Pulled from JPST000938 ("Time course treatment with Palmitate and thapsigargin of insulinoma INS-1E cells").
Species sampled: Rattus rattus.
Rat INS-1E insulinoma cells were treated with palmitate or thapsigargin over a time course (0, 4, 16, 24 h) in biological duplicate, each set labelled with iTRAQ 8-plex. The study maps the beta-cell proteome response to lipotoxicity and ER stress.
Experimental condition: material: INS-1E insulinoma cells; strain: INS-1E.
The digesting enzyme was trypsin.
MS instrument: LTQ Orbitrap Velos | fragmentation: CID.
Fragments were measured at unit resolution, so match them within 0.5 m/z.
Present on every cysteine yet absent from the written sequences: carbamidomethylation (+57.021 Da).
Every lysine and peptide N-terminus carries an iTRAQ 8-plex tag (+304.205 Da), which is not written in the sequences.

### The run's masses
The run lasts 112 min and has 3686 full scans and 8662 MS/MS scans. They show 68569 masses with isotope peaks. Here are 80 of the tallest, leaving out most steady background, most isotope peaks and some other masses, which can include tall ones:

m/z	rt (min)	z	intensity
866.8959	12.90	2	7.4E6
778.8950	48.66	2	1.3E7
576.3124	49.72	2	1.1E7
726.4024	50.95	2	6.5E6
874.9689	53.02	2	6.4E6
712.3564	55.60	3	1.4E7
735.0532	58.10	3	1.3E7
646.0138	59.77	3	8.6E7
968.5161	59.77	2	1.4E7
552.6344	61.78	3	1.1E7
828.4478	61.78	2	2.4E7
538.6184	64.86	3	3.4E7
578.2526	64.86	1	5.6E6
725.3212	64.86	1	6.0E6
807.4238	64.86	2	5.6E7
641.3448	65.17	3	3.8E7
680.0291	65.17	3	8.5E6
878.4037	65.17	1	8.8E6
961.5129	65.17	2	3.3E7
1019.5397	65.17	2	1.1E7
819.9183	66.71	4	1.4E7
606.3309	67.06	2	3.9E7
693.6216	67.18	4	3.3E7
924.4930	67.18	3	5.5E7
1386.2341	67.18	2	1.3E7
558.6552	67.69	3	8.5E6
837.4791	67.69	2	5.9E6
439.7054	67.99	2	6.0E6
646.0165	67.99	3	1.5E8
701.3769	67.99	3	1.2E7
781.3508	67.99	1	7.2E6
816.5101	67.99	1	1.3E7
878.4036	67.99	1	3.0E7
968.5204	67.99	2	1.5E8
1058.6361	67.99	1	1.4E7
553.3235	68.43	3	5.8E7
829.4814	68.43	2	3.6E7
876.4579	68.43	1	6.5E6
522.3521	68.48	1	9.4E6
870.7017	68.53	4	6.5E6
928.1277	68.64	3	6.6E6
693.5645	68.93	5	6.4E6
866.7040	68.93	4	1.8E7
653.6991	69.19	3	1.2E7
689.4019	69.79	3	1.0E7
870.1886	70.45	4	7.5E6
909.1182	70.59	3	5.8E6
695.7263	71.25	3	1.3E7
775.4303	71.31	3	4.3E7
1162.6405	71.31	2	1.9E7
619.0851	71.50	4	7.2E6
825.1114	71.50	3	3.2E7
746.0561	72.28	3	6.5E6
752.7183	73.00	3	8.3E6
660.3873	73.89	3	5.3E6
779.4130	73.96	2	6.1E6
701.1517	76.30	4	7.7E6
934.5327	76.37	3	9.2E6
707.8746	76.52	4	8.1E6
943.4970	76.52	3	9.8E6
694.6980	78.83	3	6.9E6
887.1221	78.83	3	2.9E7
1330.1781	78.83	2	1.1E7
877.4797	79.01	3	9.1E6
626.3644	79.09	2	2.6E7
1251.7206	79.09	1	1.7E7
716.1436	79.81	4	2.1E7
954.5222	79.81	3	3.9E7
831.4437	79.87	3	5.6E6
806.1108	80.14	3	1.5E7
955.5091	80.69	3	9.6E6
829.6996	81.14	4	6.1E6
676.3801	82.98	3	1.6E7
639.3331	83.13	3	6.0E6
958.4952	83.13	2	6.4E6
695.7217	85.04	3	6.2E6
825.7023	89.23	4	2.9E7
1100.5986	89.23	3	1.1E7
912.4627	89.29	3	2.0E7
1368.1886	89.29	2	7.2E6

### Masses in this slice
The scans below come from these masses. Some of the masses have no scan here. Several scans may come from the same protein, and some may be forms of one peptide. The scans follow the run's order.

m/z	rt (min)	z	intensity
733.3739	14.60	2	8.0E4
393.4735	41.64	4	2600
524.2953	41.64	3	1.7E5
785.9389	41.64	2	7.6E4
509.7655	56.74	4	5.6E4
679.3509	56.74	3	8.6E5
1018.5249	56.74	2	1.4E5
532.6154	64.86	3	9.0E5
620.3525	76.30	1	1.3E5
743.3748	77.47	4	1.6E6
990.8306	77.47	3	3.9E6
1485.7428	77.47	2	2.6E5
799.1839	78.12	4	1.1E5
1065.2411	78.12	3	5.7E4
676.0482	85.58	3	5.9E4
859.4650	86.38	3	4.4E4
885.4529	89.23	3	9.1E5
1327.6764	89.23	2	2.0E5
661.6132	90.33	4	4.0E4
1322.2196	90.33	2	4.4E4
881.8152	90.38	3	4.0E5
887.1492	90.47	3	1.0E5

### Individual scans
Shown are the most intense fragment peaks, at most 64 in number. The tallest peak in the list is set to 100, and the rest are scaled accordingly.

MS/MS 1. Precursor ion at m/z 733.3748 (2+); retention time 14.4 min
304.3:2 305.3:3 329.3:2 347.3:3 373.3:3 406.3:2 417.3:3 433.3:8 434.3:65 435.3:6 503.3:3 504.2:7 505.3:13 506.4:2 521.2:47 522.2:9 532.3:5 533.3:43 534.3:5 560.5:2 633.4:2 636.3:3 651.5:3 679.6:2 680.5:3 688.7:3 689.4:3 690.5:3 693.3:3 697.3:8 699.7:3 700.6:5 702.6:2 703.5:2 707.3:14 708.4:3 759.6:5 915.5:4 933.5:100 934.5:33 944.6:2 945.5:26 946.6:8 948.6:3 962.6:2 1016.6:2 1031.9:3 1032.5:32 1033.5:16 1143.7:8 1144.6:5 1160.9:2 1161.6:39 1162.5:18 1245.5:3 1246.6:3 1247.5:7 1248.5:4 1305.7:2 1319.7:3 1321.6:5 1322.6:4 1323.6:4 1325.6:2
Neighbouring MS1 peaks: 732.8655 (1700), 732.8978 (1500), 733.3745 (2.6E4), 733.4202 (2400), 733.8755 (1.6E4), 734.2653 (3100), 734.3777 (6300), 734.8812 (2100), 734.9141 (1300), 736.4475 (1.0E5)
Peptide candidates:
- EVPEADATSSR (prob. 99%)
Annotation:
933.5 y9
434.3 b1
521.2 y5
533.3 b2
934.5 y9 M+1
1032.5 y10
945.5 b6
1033.5 y10 M+1
707.3 y7
505.3 a2
522.2 y5 M+1
946.6 b6 M+1
504.2 y5-17
435.3 b1 M+1
534.3 b2 M+1
759.6 b4
915.5 y9-18
708.4 y7 M+1
636.3 y6
689.4 y7-18
503.3 y5-18
406.3 a1
1016.6 b7

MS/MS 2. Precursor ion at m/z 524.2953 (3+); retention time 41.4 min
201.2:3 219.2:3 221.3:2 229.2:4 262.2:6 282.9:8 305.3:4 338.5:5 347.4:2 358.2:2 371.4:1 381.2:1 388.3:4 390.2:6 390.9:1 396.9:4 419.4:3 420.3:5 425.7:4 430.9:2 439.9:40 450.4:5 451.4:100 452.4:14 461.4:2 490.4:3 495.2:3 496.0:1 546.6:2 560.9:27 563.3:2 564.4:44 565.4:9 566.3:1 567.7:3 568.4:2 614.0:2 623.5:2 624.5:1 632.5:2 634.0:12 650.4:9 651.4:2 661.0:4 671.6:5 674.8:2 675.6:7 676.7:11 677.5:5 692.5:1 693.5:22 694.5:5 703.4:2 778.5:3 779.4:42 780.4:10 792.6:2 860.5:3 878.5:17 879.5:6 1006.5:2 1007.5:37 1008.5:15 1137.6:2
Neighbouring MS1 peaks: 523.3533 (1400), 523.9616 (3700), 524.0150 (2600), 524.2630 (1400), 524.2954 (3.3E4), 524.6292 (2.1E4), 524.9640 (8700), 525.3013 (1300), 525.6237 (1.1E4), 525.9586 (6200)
Peptide candidates:
- DTEEVELK (prob. 99%)
Annotation:
451.4 y1
564.4 y2
779.4 b4
439.9 b5^2
1007.5 b6
560.9 b7^2
693.5 y3
878.5 b5
1008.5 b6 M+1
452.4 y1 M+1
780.4 b4 M+1
565.4 y2 M+1
650.4 b3
282.9 y2^2
879.5 b5 M+1
390.2 b4^2
420.3 b1
694.5 y3 M+1
396.9 y4^2
860.5 b5-18
632.5 b3-18
651.4 b3 M+1
792.6 y4

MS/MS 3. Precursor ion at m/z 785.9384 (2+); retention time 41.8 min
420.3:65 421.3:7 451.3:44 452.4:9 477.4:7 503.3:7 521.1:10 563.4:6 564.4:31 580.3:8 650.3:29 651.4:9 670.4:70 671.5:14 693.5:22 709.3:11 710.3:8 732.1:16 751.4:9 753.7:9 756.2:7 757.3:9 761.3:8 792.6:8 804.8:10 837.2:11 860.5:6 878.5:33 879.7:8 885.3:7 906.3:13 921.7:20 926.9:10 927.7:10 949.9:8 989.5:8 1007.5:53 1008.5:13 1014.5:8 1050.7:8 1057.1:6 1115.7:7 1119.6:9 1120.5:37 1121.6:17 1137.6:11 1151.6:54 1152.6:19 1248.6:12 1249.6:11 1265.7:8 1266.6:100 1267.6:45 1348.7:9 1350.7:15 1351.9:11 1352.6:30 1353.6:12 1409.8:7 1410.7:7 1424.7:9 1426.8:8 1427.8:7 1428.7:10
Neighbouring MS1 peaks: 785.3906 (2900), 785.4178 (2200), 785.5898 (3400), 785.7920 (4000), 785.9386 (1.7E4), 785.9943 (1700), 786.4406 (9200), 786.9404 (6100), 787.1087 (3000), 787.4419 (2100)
Same neutral mass as scan 2, in a different charge state and at about the same time. Shared peaks include scan 2's b1, b3, b5, b6, y1, y2, y3 and y4.
Peptide candidates:
- DTEEVELK (prob. 99%)
Annotation:
420.3 b1
1151.6 y7
1007.5 b6
451.3 y1
1120.5 b7
878.5 b5
564.4 y2
650.3 b3
693.5 y3
921.7 y5
1152.6 y7 M+1
1121.6 b7 M+1
1008.5 b6 M+1
651.4 b3 M+1
452.4 y1 M+1
751.4 a4
879.7 b5 M+1
1050.7 y6
792.6 y4
989.5 b6-18
503.3 b2-18
421.3 b1 M+1
860.5 b5-18

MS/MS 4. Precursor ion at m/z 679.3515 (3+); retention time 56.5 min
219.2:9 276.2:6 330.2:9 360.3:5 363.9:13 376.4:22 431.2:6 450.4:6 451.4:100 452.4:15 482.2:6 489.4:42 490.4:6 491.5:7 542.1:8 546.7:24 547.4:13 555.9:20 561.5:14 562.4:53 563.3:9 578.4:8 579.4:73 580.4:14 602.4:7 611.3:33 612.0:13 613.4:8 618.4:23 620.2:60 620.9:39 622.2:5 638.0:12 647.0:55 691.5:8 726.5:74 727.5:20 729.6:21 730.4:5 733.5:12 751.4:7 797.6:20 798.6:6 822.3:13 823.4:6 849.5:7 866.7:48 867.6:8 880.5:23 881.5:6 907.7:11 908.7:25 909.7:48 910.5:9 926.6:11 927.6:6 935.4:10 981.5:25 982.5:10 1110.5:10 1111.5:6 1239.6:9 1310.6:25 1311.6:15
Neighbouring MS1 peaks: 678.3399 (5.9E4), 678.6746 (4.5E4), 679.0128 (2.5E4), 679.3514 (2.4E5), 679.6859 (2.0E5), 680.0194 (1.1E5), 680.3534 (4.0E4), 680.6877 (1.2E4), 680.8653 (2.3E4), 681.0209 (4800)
Peptide candidates:
- AIEDM(+15.99)TEEAFQK (prob. 99%)
Annotation:
451.4 y1
726.5 y3
579.4 y2
620.2 b8^2
647.0 b9-18^2
562.4 y2-17
489.4 b2
611.3 b8-18^2
1310.6 b9
981.5 b6
546.7 b7-18^2
880.5 b5
618.4 b3
376.4 b1
729.6 b10^2
727.5 y3 M+1
797.6 y4
555.9 b7^2
1311.6 b9 M+1
452.4 y1 M+1
561.5 y2-18
580.4 y2 M+1
363.9 y3^2
733.5 b4
926.6 y5
1110.5 b7
982.5 b6 M+1
563.3 y2-17 M+1
1239.6 b8
491.5 b6^2
490.4 b2 M+1
482.2 b6-18^2
881.5 b5 M+1
1111.5 b7 M+1
927.6 y5 M+1
798.6 y4 M+1

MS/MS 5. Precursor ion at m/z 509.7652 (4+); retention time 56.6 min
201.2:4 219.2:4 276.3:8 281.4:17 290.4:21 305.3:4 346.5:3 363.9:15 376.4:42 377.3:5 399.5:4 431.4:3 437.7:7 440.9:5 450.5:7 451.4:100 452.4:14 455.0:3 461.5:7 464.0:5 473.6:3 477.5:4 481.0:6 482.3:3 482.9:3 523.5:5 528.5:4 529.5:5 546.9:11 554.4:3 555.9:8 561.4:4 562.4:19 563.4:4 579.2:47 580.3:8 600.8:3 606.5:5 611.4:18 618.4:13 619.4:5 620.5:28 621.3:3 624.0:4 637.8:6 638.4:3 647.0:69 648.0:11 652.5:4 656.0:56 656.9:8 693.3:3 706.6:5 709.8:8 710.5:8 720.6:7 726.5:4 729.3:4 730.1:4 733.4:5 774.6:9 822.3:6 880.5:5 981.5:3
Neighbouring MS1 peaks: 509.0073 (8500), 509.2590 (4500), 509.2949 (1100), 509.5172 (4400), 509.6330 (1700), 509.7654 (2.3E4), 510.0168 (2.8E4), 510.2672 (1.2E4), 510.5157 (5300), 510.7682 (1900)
Same neutral mass as scan 4, at another charge and at about the same time. The peaks in common include that scan's b3, b4, b5, b6, b8^2, y1, y3 and y3^2.
Peptide candidates:
- AIEDM(+15.99)TEEAFQK (prob. 99%)
Annotation:
451.4 y1
647.0 b9-18^2
656.0 b9^2
579.2 y7^2 or y2
376.4 b1
620.5 b8^2
290.4 y2^2
562.4 y2-17
611.4 b8-18^2
363.9 y3^2
452.4 y1 M+1
618.4 b3
546.9 b7-18^2
774.6 y10^2
461.5 a2
880.5 b5
733.4 b4
377.3 b1 M+1
619.4 b3 M+1
563.4 y2-17 M+1
652.5 y8^2
528.5 y6^2
726.5 y3
981.5 b6

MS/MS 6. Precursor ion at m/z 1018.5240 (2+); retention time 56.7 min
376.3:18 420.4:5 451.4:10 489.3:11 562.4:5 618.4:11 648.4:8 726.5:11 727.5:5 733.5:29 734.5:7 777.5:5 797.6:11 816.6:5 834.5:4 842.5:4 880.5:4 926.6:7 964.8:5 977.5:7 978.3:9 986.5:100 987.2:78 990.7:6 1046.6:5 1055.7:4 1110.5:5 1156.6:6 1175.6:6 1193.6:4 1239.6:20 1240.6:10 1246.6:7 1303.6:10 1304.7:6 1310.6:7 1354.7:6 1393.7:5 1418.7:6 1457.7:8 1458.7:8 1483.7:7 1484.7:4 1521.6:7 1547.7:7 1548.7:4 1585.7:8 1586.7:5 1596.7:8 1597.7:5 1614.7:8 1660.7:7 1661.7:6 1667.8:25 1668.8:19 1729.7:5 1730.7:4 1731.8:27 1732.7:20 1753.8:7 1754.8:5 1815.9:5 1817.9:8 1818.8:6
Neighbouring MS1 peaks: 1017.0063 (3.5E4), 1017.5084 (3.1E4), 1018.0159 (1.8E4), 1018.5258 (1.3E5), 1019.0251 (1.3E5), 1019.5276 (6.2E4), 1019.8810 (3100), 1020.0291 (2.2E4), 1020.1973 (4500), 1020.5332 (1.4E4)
Same neutral mass as scan 4, in a different charge state and at about the same time. Recurring here: that scan's b5, b7, b8, b9, y1, y3, y4 and y5.
Peptide candidates:
- AIEDM(+15.99)TEEAFQK (prob. 99%)
Annotation:
733.5 b4
1239.6 b8
376.3 b1
618.4 b3
489.3 b2
726.5 y3
797.6 y4
451.4 y1
1303.6 y8
1240.6 b8 M+1
1585.7 b11
1458.7 b10 M+1
1457.7 b10
926.6 y5
1310.6 b9
1547.7 y10
1660.7 y11
734.5 b4 M+1
1156.6 y7
1304.7 y8 M+1
1418.7 y9
1661.7 y11 M+1
727.5 y3 M+1
1110.5 b7
562.4 y2-17
1586.7 b11 M+1
880.5 b5
1548.7 y10 M+1
1055.7 y6

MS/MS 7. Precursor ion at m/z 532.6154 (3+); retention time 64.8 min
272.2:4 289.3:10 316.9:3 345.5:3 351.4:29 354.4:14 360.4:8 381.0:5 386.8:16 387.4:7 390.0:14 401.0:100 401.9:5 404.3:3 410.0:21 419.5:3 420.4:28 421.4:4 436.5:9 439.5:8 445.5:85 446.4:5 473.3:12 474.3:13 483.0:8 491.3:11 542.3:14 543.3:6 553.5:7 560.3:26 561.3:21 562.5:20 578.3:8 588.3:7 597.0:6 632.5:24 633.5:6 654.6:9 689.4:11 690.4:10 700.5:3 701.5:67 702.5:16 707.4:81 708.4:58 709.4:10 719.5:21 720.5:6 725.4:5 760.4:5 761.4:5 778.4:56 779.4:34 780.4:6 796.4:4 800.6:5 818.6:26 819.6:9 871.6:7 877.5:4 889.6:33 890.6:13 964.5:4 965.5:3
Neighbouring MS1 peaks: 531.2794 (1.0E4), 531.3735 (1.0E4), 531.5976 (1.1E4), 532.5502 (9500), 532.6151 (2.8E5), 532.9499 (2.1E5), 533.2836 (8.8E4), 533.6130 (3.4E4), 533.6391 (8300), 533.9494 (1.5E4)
Peptide candidates:
- DVLSVAFS(-18.01)SDNR (prob. 65%)
- DVLSVAFSS(-18.01)DNR (prob. 25%)
Annotation, taking the likeliest candidate:
445.5 b6^2
707.4 y6
701.5 b4-18
778.4 y7
779.4 y7 M+1
889.6 b6
420.4 b1
560.3 y5
818.6 b5
632.5 b3
719.5 b4
410.0 b5^2
702.5 b4-18 M+1
542.3 y5-18
354.4 y6^2
390.0 y7^2
890.6 b6 M+1
473.3 y4-18
689.4 y6-18
491.3 y4
289.3 y2
654.6 b10^2
819.6 b5 M+1
436.5 b6-18^2
360.4 b4^2
439.5 y8^2
483.0 y9^2
553.5 b8^2
871.6 b6-18
720.5 b4 M+1
633.5 b3 M+1
597.0 b9^2
761.4 y7-17
800.6 b5-18
760.4 y7-18
964.5 y9
877.5 y8
421.4 b1 M+1
404.3 y3
965.5 y9 M+1

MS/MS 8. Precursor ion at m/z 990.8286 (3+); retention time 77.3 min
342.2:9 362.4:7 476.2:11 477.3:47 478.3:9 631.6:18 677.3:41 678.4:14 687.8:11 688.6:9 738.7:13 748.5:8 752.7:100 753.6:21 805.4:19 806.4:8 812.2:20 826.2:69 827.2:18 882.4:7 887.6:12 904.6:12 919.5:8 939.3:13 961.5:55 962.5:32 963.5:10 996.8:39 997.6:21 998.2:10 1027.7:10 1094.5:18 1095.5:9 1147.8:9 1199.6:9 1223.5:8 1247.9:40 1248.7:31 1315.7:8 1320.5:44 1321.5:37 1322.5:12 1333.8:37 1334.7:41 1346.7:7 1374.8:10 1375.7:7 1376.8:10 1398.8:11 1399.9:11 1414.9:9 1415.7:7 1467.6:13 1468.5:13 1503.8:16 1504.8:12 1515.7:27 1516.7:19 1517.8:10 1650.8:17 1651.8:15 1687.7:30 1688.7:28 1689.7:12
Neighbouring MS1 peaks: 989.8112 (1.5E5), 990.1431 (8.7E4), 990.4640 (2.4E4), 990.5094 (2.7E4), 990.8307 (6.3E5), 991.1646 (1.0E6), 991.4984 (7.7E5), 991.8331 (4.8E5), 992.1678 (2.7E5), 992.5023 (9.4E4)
Peptide candidates:
- GDTVARPLFLEFPEDPSTW(+31.99)SVDR (prob. 85%)
Annotation:
752.7 b11^2
826.2 b12^2
477.3 b2
1320.5 y11
677.3 b4
1247.9 y21^2
996.8 b15^2
1321.5 y11 M+1
1094.5 y9
631.6 b9^2
1650.8 b12
1503.8 b11
1651.8 b12 M+1
678.4 b4 M+1
1467.6 y12
939.3 b14^2
1468.5 y12 M+1
904.6 b6
1504.8 b11 M+1
687.8 b10^2
476.2 y4
1398.8 b22^2
1374.8 b10
1147.8 y19^2
478.3 b2 M+1
1095.5 y9 M+1
748.5 b5
1223.5 y10
362.4 b1
882.4 y7
1375.7 b10 M+1

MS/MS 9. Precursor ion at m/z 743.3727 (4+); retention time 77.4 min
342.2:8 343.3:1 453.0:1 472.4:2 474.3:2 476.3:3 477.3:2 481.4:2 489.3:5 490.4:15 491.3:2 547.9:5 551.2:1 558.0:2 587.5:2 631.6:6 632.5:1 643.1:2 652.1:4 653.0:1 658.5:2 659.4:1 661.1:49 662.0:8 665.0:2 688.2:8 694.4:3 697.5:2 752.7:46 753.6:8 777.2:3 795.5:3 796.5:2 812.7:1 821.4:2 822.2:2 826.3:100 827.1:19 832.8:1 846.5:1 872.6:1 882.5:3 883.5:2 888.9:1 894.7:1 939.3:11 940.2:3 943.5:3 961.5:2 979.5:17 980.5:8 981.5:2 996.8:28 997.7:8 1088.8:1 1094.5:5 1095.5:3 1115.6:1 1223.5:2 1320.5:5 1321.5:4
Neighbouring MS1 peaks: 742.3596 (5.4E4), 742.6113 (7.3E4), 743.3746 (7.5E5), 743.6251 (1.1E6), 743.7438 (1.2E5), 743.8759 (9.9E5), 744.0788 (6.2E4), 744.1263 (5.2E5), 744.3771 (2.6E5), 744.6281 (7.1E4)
The same neutral mass as scan 8, at another charge and at about the same time. Recurring here: scan 8's b11^2, b12^2, b14^2, b15^2, y4, y7, y9 and y11.
Peptide candidates:
- GDTVARPLFLEFPEDPSTW(+31.99)SVDR (prob. 85%)
Annotation:
826.3 b12^2
661.1 y11^2
752.7 b11^2
996.8 b15^2
979.5 y8
490.4 y8^2
939.3 b14^2
980.5 y8 M+1
688.2 b10^2
631.6 b9^2
547.9 y9^2
1094.5 y9
1320.5 y11
1321.5 y11 M+1
476.3 y4
795.5 y6
882.5 y7
1095.5 y9 M+1
694.4 y5
477.3 b2
883.5 y7 M+1
796.5 y6 M+1

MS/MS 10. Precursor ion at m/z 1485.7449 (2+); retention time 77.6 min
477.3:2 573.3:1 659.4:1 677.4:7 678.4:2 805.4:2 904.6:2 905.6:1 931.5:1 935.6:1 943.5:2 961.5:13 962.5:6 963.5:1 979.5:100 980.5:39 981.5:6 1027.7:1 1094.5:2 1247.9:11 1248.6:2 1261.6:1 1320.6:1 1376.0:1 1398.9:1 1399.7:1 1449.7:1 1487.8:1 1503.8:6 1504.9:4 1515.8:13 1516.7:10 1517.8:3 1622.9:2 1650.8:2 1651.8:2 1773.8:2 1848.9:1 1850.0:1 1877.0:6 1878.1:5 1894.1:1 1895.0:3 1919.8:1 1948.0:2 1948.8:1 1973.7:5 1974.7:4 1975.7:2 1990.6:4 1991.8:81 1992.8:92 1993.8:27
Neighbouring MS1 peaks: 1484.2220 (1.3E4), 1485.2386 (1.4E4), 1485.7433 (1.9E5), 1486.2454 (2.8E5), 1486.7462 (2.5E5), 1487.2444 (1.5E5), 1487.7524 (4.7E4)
Peptide candidates:
- GDTVARPLFLEFPEDPSTW(+31.99)SVDR (prob. 35%)
Annotation:
979.5 y8
1992.8 b15 M+1
1991.8 b15
980.5 y8 M+1
961.5 y8-18
1247.9 y21^2
1503.8 b11
1877.0 b14
1878.1 b14 M+1
1504.9 b11 M+1
1094.5 y9
1650.8 b12
1651.8 b12 M+1

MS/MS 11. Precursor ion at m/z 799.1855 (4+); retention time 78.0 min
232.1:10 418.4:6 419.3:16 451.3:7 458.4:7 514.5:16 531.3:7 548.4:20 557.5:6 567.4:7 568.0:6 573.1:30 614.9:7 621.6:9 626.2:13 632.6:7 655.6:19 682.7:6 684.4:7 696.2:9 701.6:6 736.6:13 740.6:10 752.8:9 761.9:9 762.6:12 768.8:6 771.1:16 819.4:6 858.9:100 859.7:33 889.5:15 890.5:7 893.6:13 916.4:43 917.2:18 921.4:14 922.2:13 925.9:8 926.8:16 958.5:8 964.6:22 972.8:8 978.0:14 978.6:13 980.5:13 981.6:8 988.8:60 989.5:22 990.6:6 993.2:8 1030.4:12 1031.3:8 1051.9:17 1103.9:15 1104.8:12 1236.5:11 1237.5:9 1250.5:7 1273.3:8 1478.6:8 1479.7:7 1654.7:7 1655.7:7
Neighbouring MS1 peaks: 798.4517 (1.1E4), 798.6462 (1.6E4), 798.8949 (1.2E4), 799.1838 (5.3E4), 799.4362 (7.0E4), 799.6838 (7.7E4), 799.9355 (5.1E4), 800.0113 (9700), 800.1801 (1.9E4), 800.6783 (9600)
Peptide candidates:
- LLDNEVFDLDPDLQEPSQITKR (prob. 99%)
Annotation:
858.9 y12^2
988.8 b6
916.4 y13^2
573.1 y12^3
1103.9 y16^2
889.5 b5
893.6 b13-18^2
1030.4 y15^2
752.8 y10^2
696.2 y9^2
972.8 y14^2
1478.6 b10
1479.7 b10 M+1
531.3 b2
890.5 b5 M+1
567.4 y7^2
1250.5 b8
418.4 b1

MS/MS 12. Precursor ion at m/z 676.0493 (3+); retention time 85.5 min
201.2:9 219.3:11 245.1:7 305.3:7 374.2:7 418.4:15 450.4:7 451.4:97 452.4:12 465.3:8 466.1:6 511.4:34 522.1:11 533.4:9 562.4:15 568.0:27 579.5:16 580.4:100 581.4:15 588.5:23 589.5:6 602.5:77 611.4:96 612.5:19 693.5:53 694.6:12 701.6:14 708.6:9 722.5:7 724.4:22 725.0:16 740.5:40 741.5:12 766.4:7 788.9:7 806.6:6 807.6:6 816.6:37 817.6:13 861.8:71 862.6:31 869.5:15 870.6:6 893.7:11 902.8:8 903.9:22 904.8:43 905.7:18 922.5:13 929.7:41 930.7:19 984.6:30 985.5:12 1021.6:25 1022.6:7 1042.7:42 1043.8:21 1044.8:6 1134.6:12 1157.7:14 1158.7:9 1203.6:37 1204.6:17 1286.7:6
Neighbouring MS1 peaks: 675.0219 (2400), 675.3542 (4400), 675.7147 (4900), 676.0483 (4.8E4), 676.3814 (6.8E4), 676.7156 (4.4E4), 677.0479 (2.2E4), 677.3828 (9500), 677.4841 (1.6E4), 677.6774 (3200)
Peptide candidates:
- LGILDLLDEECK (prob. 99%)
Annotation:
451.4 y1
611.4 y2
1042.7 b7
929.7 b6
740.5 y3
816.6 b5
984.6 y5
588.5 b3
1043.8 b7 M+1
612.5 y2 M+1
930.7 b6 M+1
579.5 b8^2
418.4 b1
869.5 y4
701.6 b4
1157.7 b8
817.6 b5 M+1
452.4 y1 M+1
985.5 y5 M+1
741.5 y3 M+1
522.1 b7^2
708.6 b10^2
1158.7 b8 M+1
465.3 b6^2
722.5 y3-18
870.6 y4 M+1
1286.7 b9
589.5 b3 M+1

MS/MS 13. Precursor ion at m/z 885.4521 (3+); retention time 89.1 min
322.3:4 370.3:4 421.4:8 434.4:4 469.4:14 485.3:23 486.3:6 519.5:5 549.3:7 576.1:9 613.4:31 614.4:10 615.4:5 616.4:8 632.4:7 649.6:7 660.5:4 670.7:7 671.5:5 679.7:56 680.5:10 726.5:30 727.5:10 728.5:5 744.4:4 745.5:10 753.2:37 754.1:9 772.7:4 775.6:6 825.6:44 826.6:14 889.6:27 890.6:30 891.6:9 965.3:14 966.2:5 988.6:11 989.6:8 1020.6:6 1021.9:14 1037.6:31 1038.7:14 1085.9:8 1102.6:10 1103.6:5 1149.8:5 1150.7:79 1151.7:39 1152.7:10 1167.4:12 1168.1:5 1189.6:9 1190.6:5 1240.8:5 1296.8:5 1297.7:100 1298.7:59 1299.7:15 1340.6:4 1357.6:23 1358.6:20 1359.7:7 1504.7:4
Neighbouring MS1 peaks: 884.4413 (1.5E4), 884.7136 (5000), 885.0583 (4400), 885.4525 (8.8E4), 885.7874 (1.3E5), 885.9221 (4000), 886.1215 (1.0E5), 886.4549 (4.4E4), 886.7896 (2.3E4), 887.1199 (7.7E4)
Peptide candidates:
- ELIDDFIFPASNVYLQYM(+15.99)R (prob. 99%)
Annotation:
1297.7 b8
1150.7 b7
1298.7 b8 M+1
679.7 y11^2
1151.7 b7 M+1
753.2 y12^2
1037.6 b6
613.4 y4
726.5 y5
890.6 b5
889.6 y6
1357.6 y11
485.3 y3
1358.6 y11 M+1
965.3 b14^2
1021.9 b15^2
1038.7 b6 M+1
1167.4 b17^2
988.6 y7
727.5 y5 M+1
1102.6 y8
614.4 y4 M+1
891.6 b5 M+1
576.1 b7^2
1189.6 y9
1085.9 b16^2
989.6 y7 M+1
632.4 a3
486.3 y3 M+1
775.6 b4
1103.6 y8 M+1
1240.8 b18^2
1190.6 y9 M+1
322.3 y2
1504.7 y12
660.5 b3
434.4 b1

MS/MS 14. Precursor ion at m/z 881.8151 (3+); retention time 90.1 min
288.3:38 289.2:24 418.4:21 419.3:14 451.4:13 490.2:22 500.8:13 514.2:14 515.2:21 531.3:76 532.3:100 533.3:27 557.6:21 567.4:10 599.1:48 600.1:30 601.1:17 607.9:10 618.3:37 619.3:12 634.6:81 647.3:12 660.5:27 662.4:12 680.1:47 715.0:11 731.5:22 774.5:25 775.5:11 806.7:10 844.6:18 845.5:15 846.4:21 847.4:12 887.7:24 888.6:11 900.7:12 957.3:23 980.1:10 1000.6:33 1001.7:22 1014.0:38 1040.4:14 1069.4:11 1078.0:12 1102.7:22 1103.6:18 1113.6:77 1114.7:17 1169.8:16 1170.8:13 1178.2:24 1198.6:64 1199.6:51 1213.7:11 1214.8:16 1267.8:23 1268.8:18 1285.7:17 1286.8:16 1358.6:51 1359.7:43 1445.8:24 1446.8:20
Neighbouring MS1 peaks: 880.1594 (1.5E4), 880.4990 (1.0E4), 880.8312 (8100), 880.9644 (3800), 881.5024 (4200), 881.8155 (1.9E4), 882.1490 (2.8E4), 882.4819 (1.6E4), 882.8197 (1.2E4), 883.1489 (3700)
Peptide candidates:
- QLVEIILTACPQELIQAEDR (prob. 98%)
Annotation:
1113.6 b7
1198.6 y10
1199.6 y10 M+1
1358.6 y11
680.1 y11^2
1359.7 y11 M+1
1014.0 b15^2
618.3 y5
774.5 b4
1445.8 b10
887.7 b5
1267.8 b9-18
957.3 b14^2
490.2 y4
731.5 y6
1446.8 b10 M+1
844.6 y7
1114.7 b7 M+1
1285.7 b9
1286.8 b9 M+1
1214.8 b8
900.7 b13^2
619.3 y5 M+1
1078.0 b16^2
775.5 b4 M+1
888.6 b5 M+1

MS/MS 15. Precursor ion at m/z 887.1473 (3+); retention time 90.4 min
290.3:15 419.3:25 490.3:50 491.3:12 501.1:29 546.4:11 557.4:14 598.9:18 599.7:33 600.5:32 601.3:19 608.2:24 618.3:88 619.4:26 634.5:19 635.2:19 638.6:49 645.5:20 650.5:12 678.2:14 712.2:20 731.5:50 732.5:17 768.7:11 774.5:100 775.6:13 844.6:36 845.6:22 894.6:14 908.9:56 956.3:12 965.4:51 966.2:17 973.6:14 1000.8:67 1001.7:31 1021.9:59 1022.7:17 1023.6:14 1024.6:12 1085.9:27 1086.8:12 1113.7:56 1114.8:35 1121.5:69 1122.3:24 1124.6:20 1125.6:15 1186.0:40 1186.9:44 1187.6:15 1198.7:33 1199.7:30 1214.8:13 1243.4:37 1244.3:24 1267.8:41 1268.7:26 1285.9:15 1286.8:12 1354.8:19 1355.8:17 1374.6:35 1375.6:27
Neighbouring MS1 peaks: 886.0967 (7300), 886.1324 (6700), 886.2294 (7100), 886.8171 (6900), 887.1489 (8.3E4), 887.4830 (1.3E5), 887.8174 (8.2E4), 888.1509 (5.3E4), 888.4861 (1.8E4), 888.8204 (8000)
Against scan 14, the neutral mass is about 16.00 Da heavier. Shared peaks include scan 14's b4, b7, b9, y4, y5, y6 and y7. Moved by the same mass, divided by the ion's charge: that scan's b13^2 to 908.9, b14^2 to 965.4, b15^2 to 1021.9, b16^2 to 1085.9, y11 to 1374.6.
Peptide candidates:
- QLVEIILTACP(+15.99)QELIQAEDR (prob. 70%)
Annotation:
774.5 b4
618.3 y5
1121.5 b17^2
1000.8 b6
1021.9 b15^2
908.9 b13^2
1113.7 b7
965.4 b14^2
490.3 y4
731.5 y6
1186.0 b18^2
1243.4 b19^2
844.6 y7
1114.8 b7 M+1
1374.6 y11
1001.7 b6 M+1
501.1 b6^2
1375.6 y11 M+1
1085.9 b16^2
619.4 y5 M+1
419.3 y3
608.2 y10^2 or b8^2
845.6 y7 M+1
645.5 b3
732.5 y6 M+1
290.3 y2
1285.9 b9
973.6 y8
775.6 b4 M+1
1214.8 b8 or y10
491.3 y4 M+1
956.3 b14-18^2
1286.8 b9 M+1
546.4 b2

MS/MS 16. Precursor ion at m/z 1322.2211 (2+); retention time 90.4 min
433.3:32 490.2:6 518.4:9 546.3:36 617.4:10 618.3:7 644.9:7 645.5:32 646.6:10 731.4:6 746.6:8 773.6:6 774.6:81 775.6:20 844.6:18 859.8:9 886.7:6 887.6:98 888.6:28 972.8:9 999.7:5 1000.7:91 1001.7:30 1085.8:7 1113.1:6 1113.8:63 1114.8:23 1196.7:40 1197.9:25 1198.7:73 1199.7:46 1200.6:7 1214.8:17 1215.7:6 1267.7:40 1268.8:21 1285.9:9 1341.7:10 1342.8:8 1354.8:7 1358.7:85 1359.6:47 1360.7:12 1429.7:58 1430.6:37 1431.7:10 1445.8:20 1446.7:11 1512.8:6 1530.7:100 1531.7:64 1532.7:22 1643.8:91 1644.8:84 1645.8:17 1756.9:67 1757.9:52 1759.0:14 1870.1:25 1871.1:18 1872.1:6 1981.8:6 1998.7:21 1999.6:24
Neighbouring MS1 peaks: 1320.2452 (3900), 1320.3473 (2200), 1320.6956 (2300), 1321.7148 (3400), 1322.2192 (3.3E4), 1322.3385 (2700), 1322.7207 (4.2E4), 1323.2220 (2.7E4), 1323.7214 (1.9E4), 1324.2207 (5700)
Same neutral mass as scan 14, in a different charge state and at about the same time. The peaks in common include scan 14's b8, b9, b10, y4, y6, y7, y10 and y11.
Peptide candidates:
- QLVEIILTACPQELIQAEDR (prob. 99%)
Annotation:
1530.7 y13
887.6 b5
1000.7 b6
1643.8 y14
1358.7 y11
1644.8 y14 M+1
774.6 b4
1198.7 y10
1756.9 y15
1531.7 y13 M+1
1113.8 b7
1429.7 y12
1757.9 y15 M+1
1359.6 y11 M+1
1199.7 y10 M+1
1196.7 b8-18
1267.7 b9-18
1430.6 y12 M+1
546.3 b2
645.5 b3
433.3 b1
1001.7 b6 M+1
888.6 b5 M+1
1870.1 y16
1114.8 b7 M+1
775.6 b4 M+1
1445.8 b10
844.6 y7
1871.1 y16 M+1
1214.8 b8
1446.7 b10 M+1
617.4 a3
646.6 b3 M+1
1341.7 y11-17
972.8 a6
1285.9 b9
859.8 a5
518.4 a2
1342.8 y11-17 M+1
746.6 a4
1085.8 a7
490.2 y4
1215.7 b8 M+1
1512.8 y13-18
731.4 y6

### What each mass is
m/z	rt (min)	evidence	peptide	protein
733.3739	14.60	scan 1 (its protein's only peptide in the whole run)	EVPEADATSSR	Mapk8ip3 (rests on one peptide)
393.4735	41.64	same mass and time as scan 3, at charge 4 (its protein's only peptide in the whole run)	DTEEVELK	Sec63 (rests on one peptide)
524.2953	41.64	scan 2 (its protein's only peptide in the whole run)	DTEEVELK	Sec63 (rests on one peptide)
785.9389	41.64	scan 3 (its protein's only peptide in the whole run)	DTEEVELK	Sec63 (rests on one peptide)
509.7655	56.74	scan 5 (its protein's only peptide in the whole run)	AIEDM(+15.99)TEEAFQK	Ide (rests on one peptide)
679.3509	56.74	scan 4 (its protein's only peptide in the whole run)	AIEDM(+15.99)TEEAFQK	Ide (rests on one peptide)
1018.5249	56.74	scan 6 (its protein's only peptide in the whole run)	AIEDM(+15.99)TEEAFQK	Ide (rests on one peptide)
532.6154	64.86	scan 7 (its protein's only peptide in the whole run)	DVLSVAFS(-18.01)SDNR (site uncertain)	Rack1 (rests on one peptide)
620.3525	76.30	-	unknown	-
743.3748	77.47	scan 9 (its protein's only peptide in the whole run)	GDTVARPLFLEFPEDPSTW(+31.99)SVDR	Gaa (rests on one peptide)
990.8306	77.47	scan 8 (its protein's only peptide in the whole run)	GDTVARPLFLEFPEDPSTW(+31.99)SVDR	Gaa (rests on one peptide)
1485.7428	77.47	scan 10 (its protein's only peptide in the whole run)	GDTVARPLFLEFPEDPSTW(+31.99)SVDR (only a guess)	Gaa, if the peptide is right (rests on one peptide)
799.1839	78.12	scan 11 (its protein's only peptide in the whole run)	LLDNEVFDLDPDLQEPSQITKR	Tbc1d8 (rests on one peptide)
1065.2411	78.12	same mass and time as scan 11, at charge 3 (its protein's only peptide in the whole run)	LLDNEVFDLDPDLQEPSQITKR	Tbc1d8 (rests on one peptide)
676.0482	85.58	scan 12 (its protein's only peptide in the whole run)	LGILDLLDEECK	Myo5a (or a close relative) (rests on one peptide)
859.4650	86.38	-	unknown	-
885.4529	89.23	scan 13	ELIDDFIFPASNVYLQYM(+15.99)R	Usp9x
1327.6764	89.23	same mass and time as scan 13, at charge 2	ELIDDFIFPASNVYLQYM(+15.99)R	Usp9x
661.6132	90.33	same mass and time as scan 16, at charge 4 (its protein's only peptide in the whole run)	QLVEIILTACPQELIQAEDR	Nup205 (rests on one peptide)
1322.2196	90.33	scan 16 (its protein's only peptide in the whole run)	QLVEIILTACPQELIQAEDR	Nup205 (rests on one peptide)
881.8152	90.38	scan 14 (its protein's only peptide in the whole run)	QLVEIILTACPQELIQAEDR	Nup205 (rests on one peptide)
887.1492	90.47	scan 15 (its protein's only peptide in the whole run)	QLVEIILTACP(+15.99)QELIQAEDR (uncertain)	Nup205, if the peptide is right (rests on one peptide)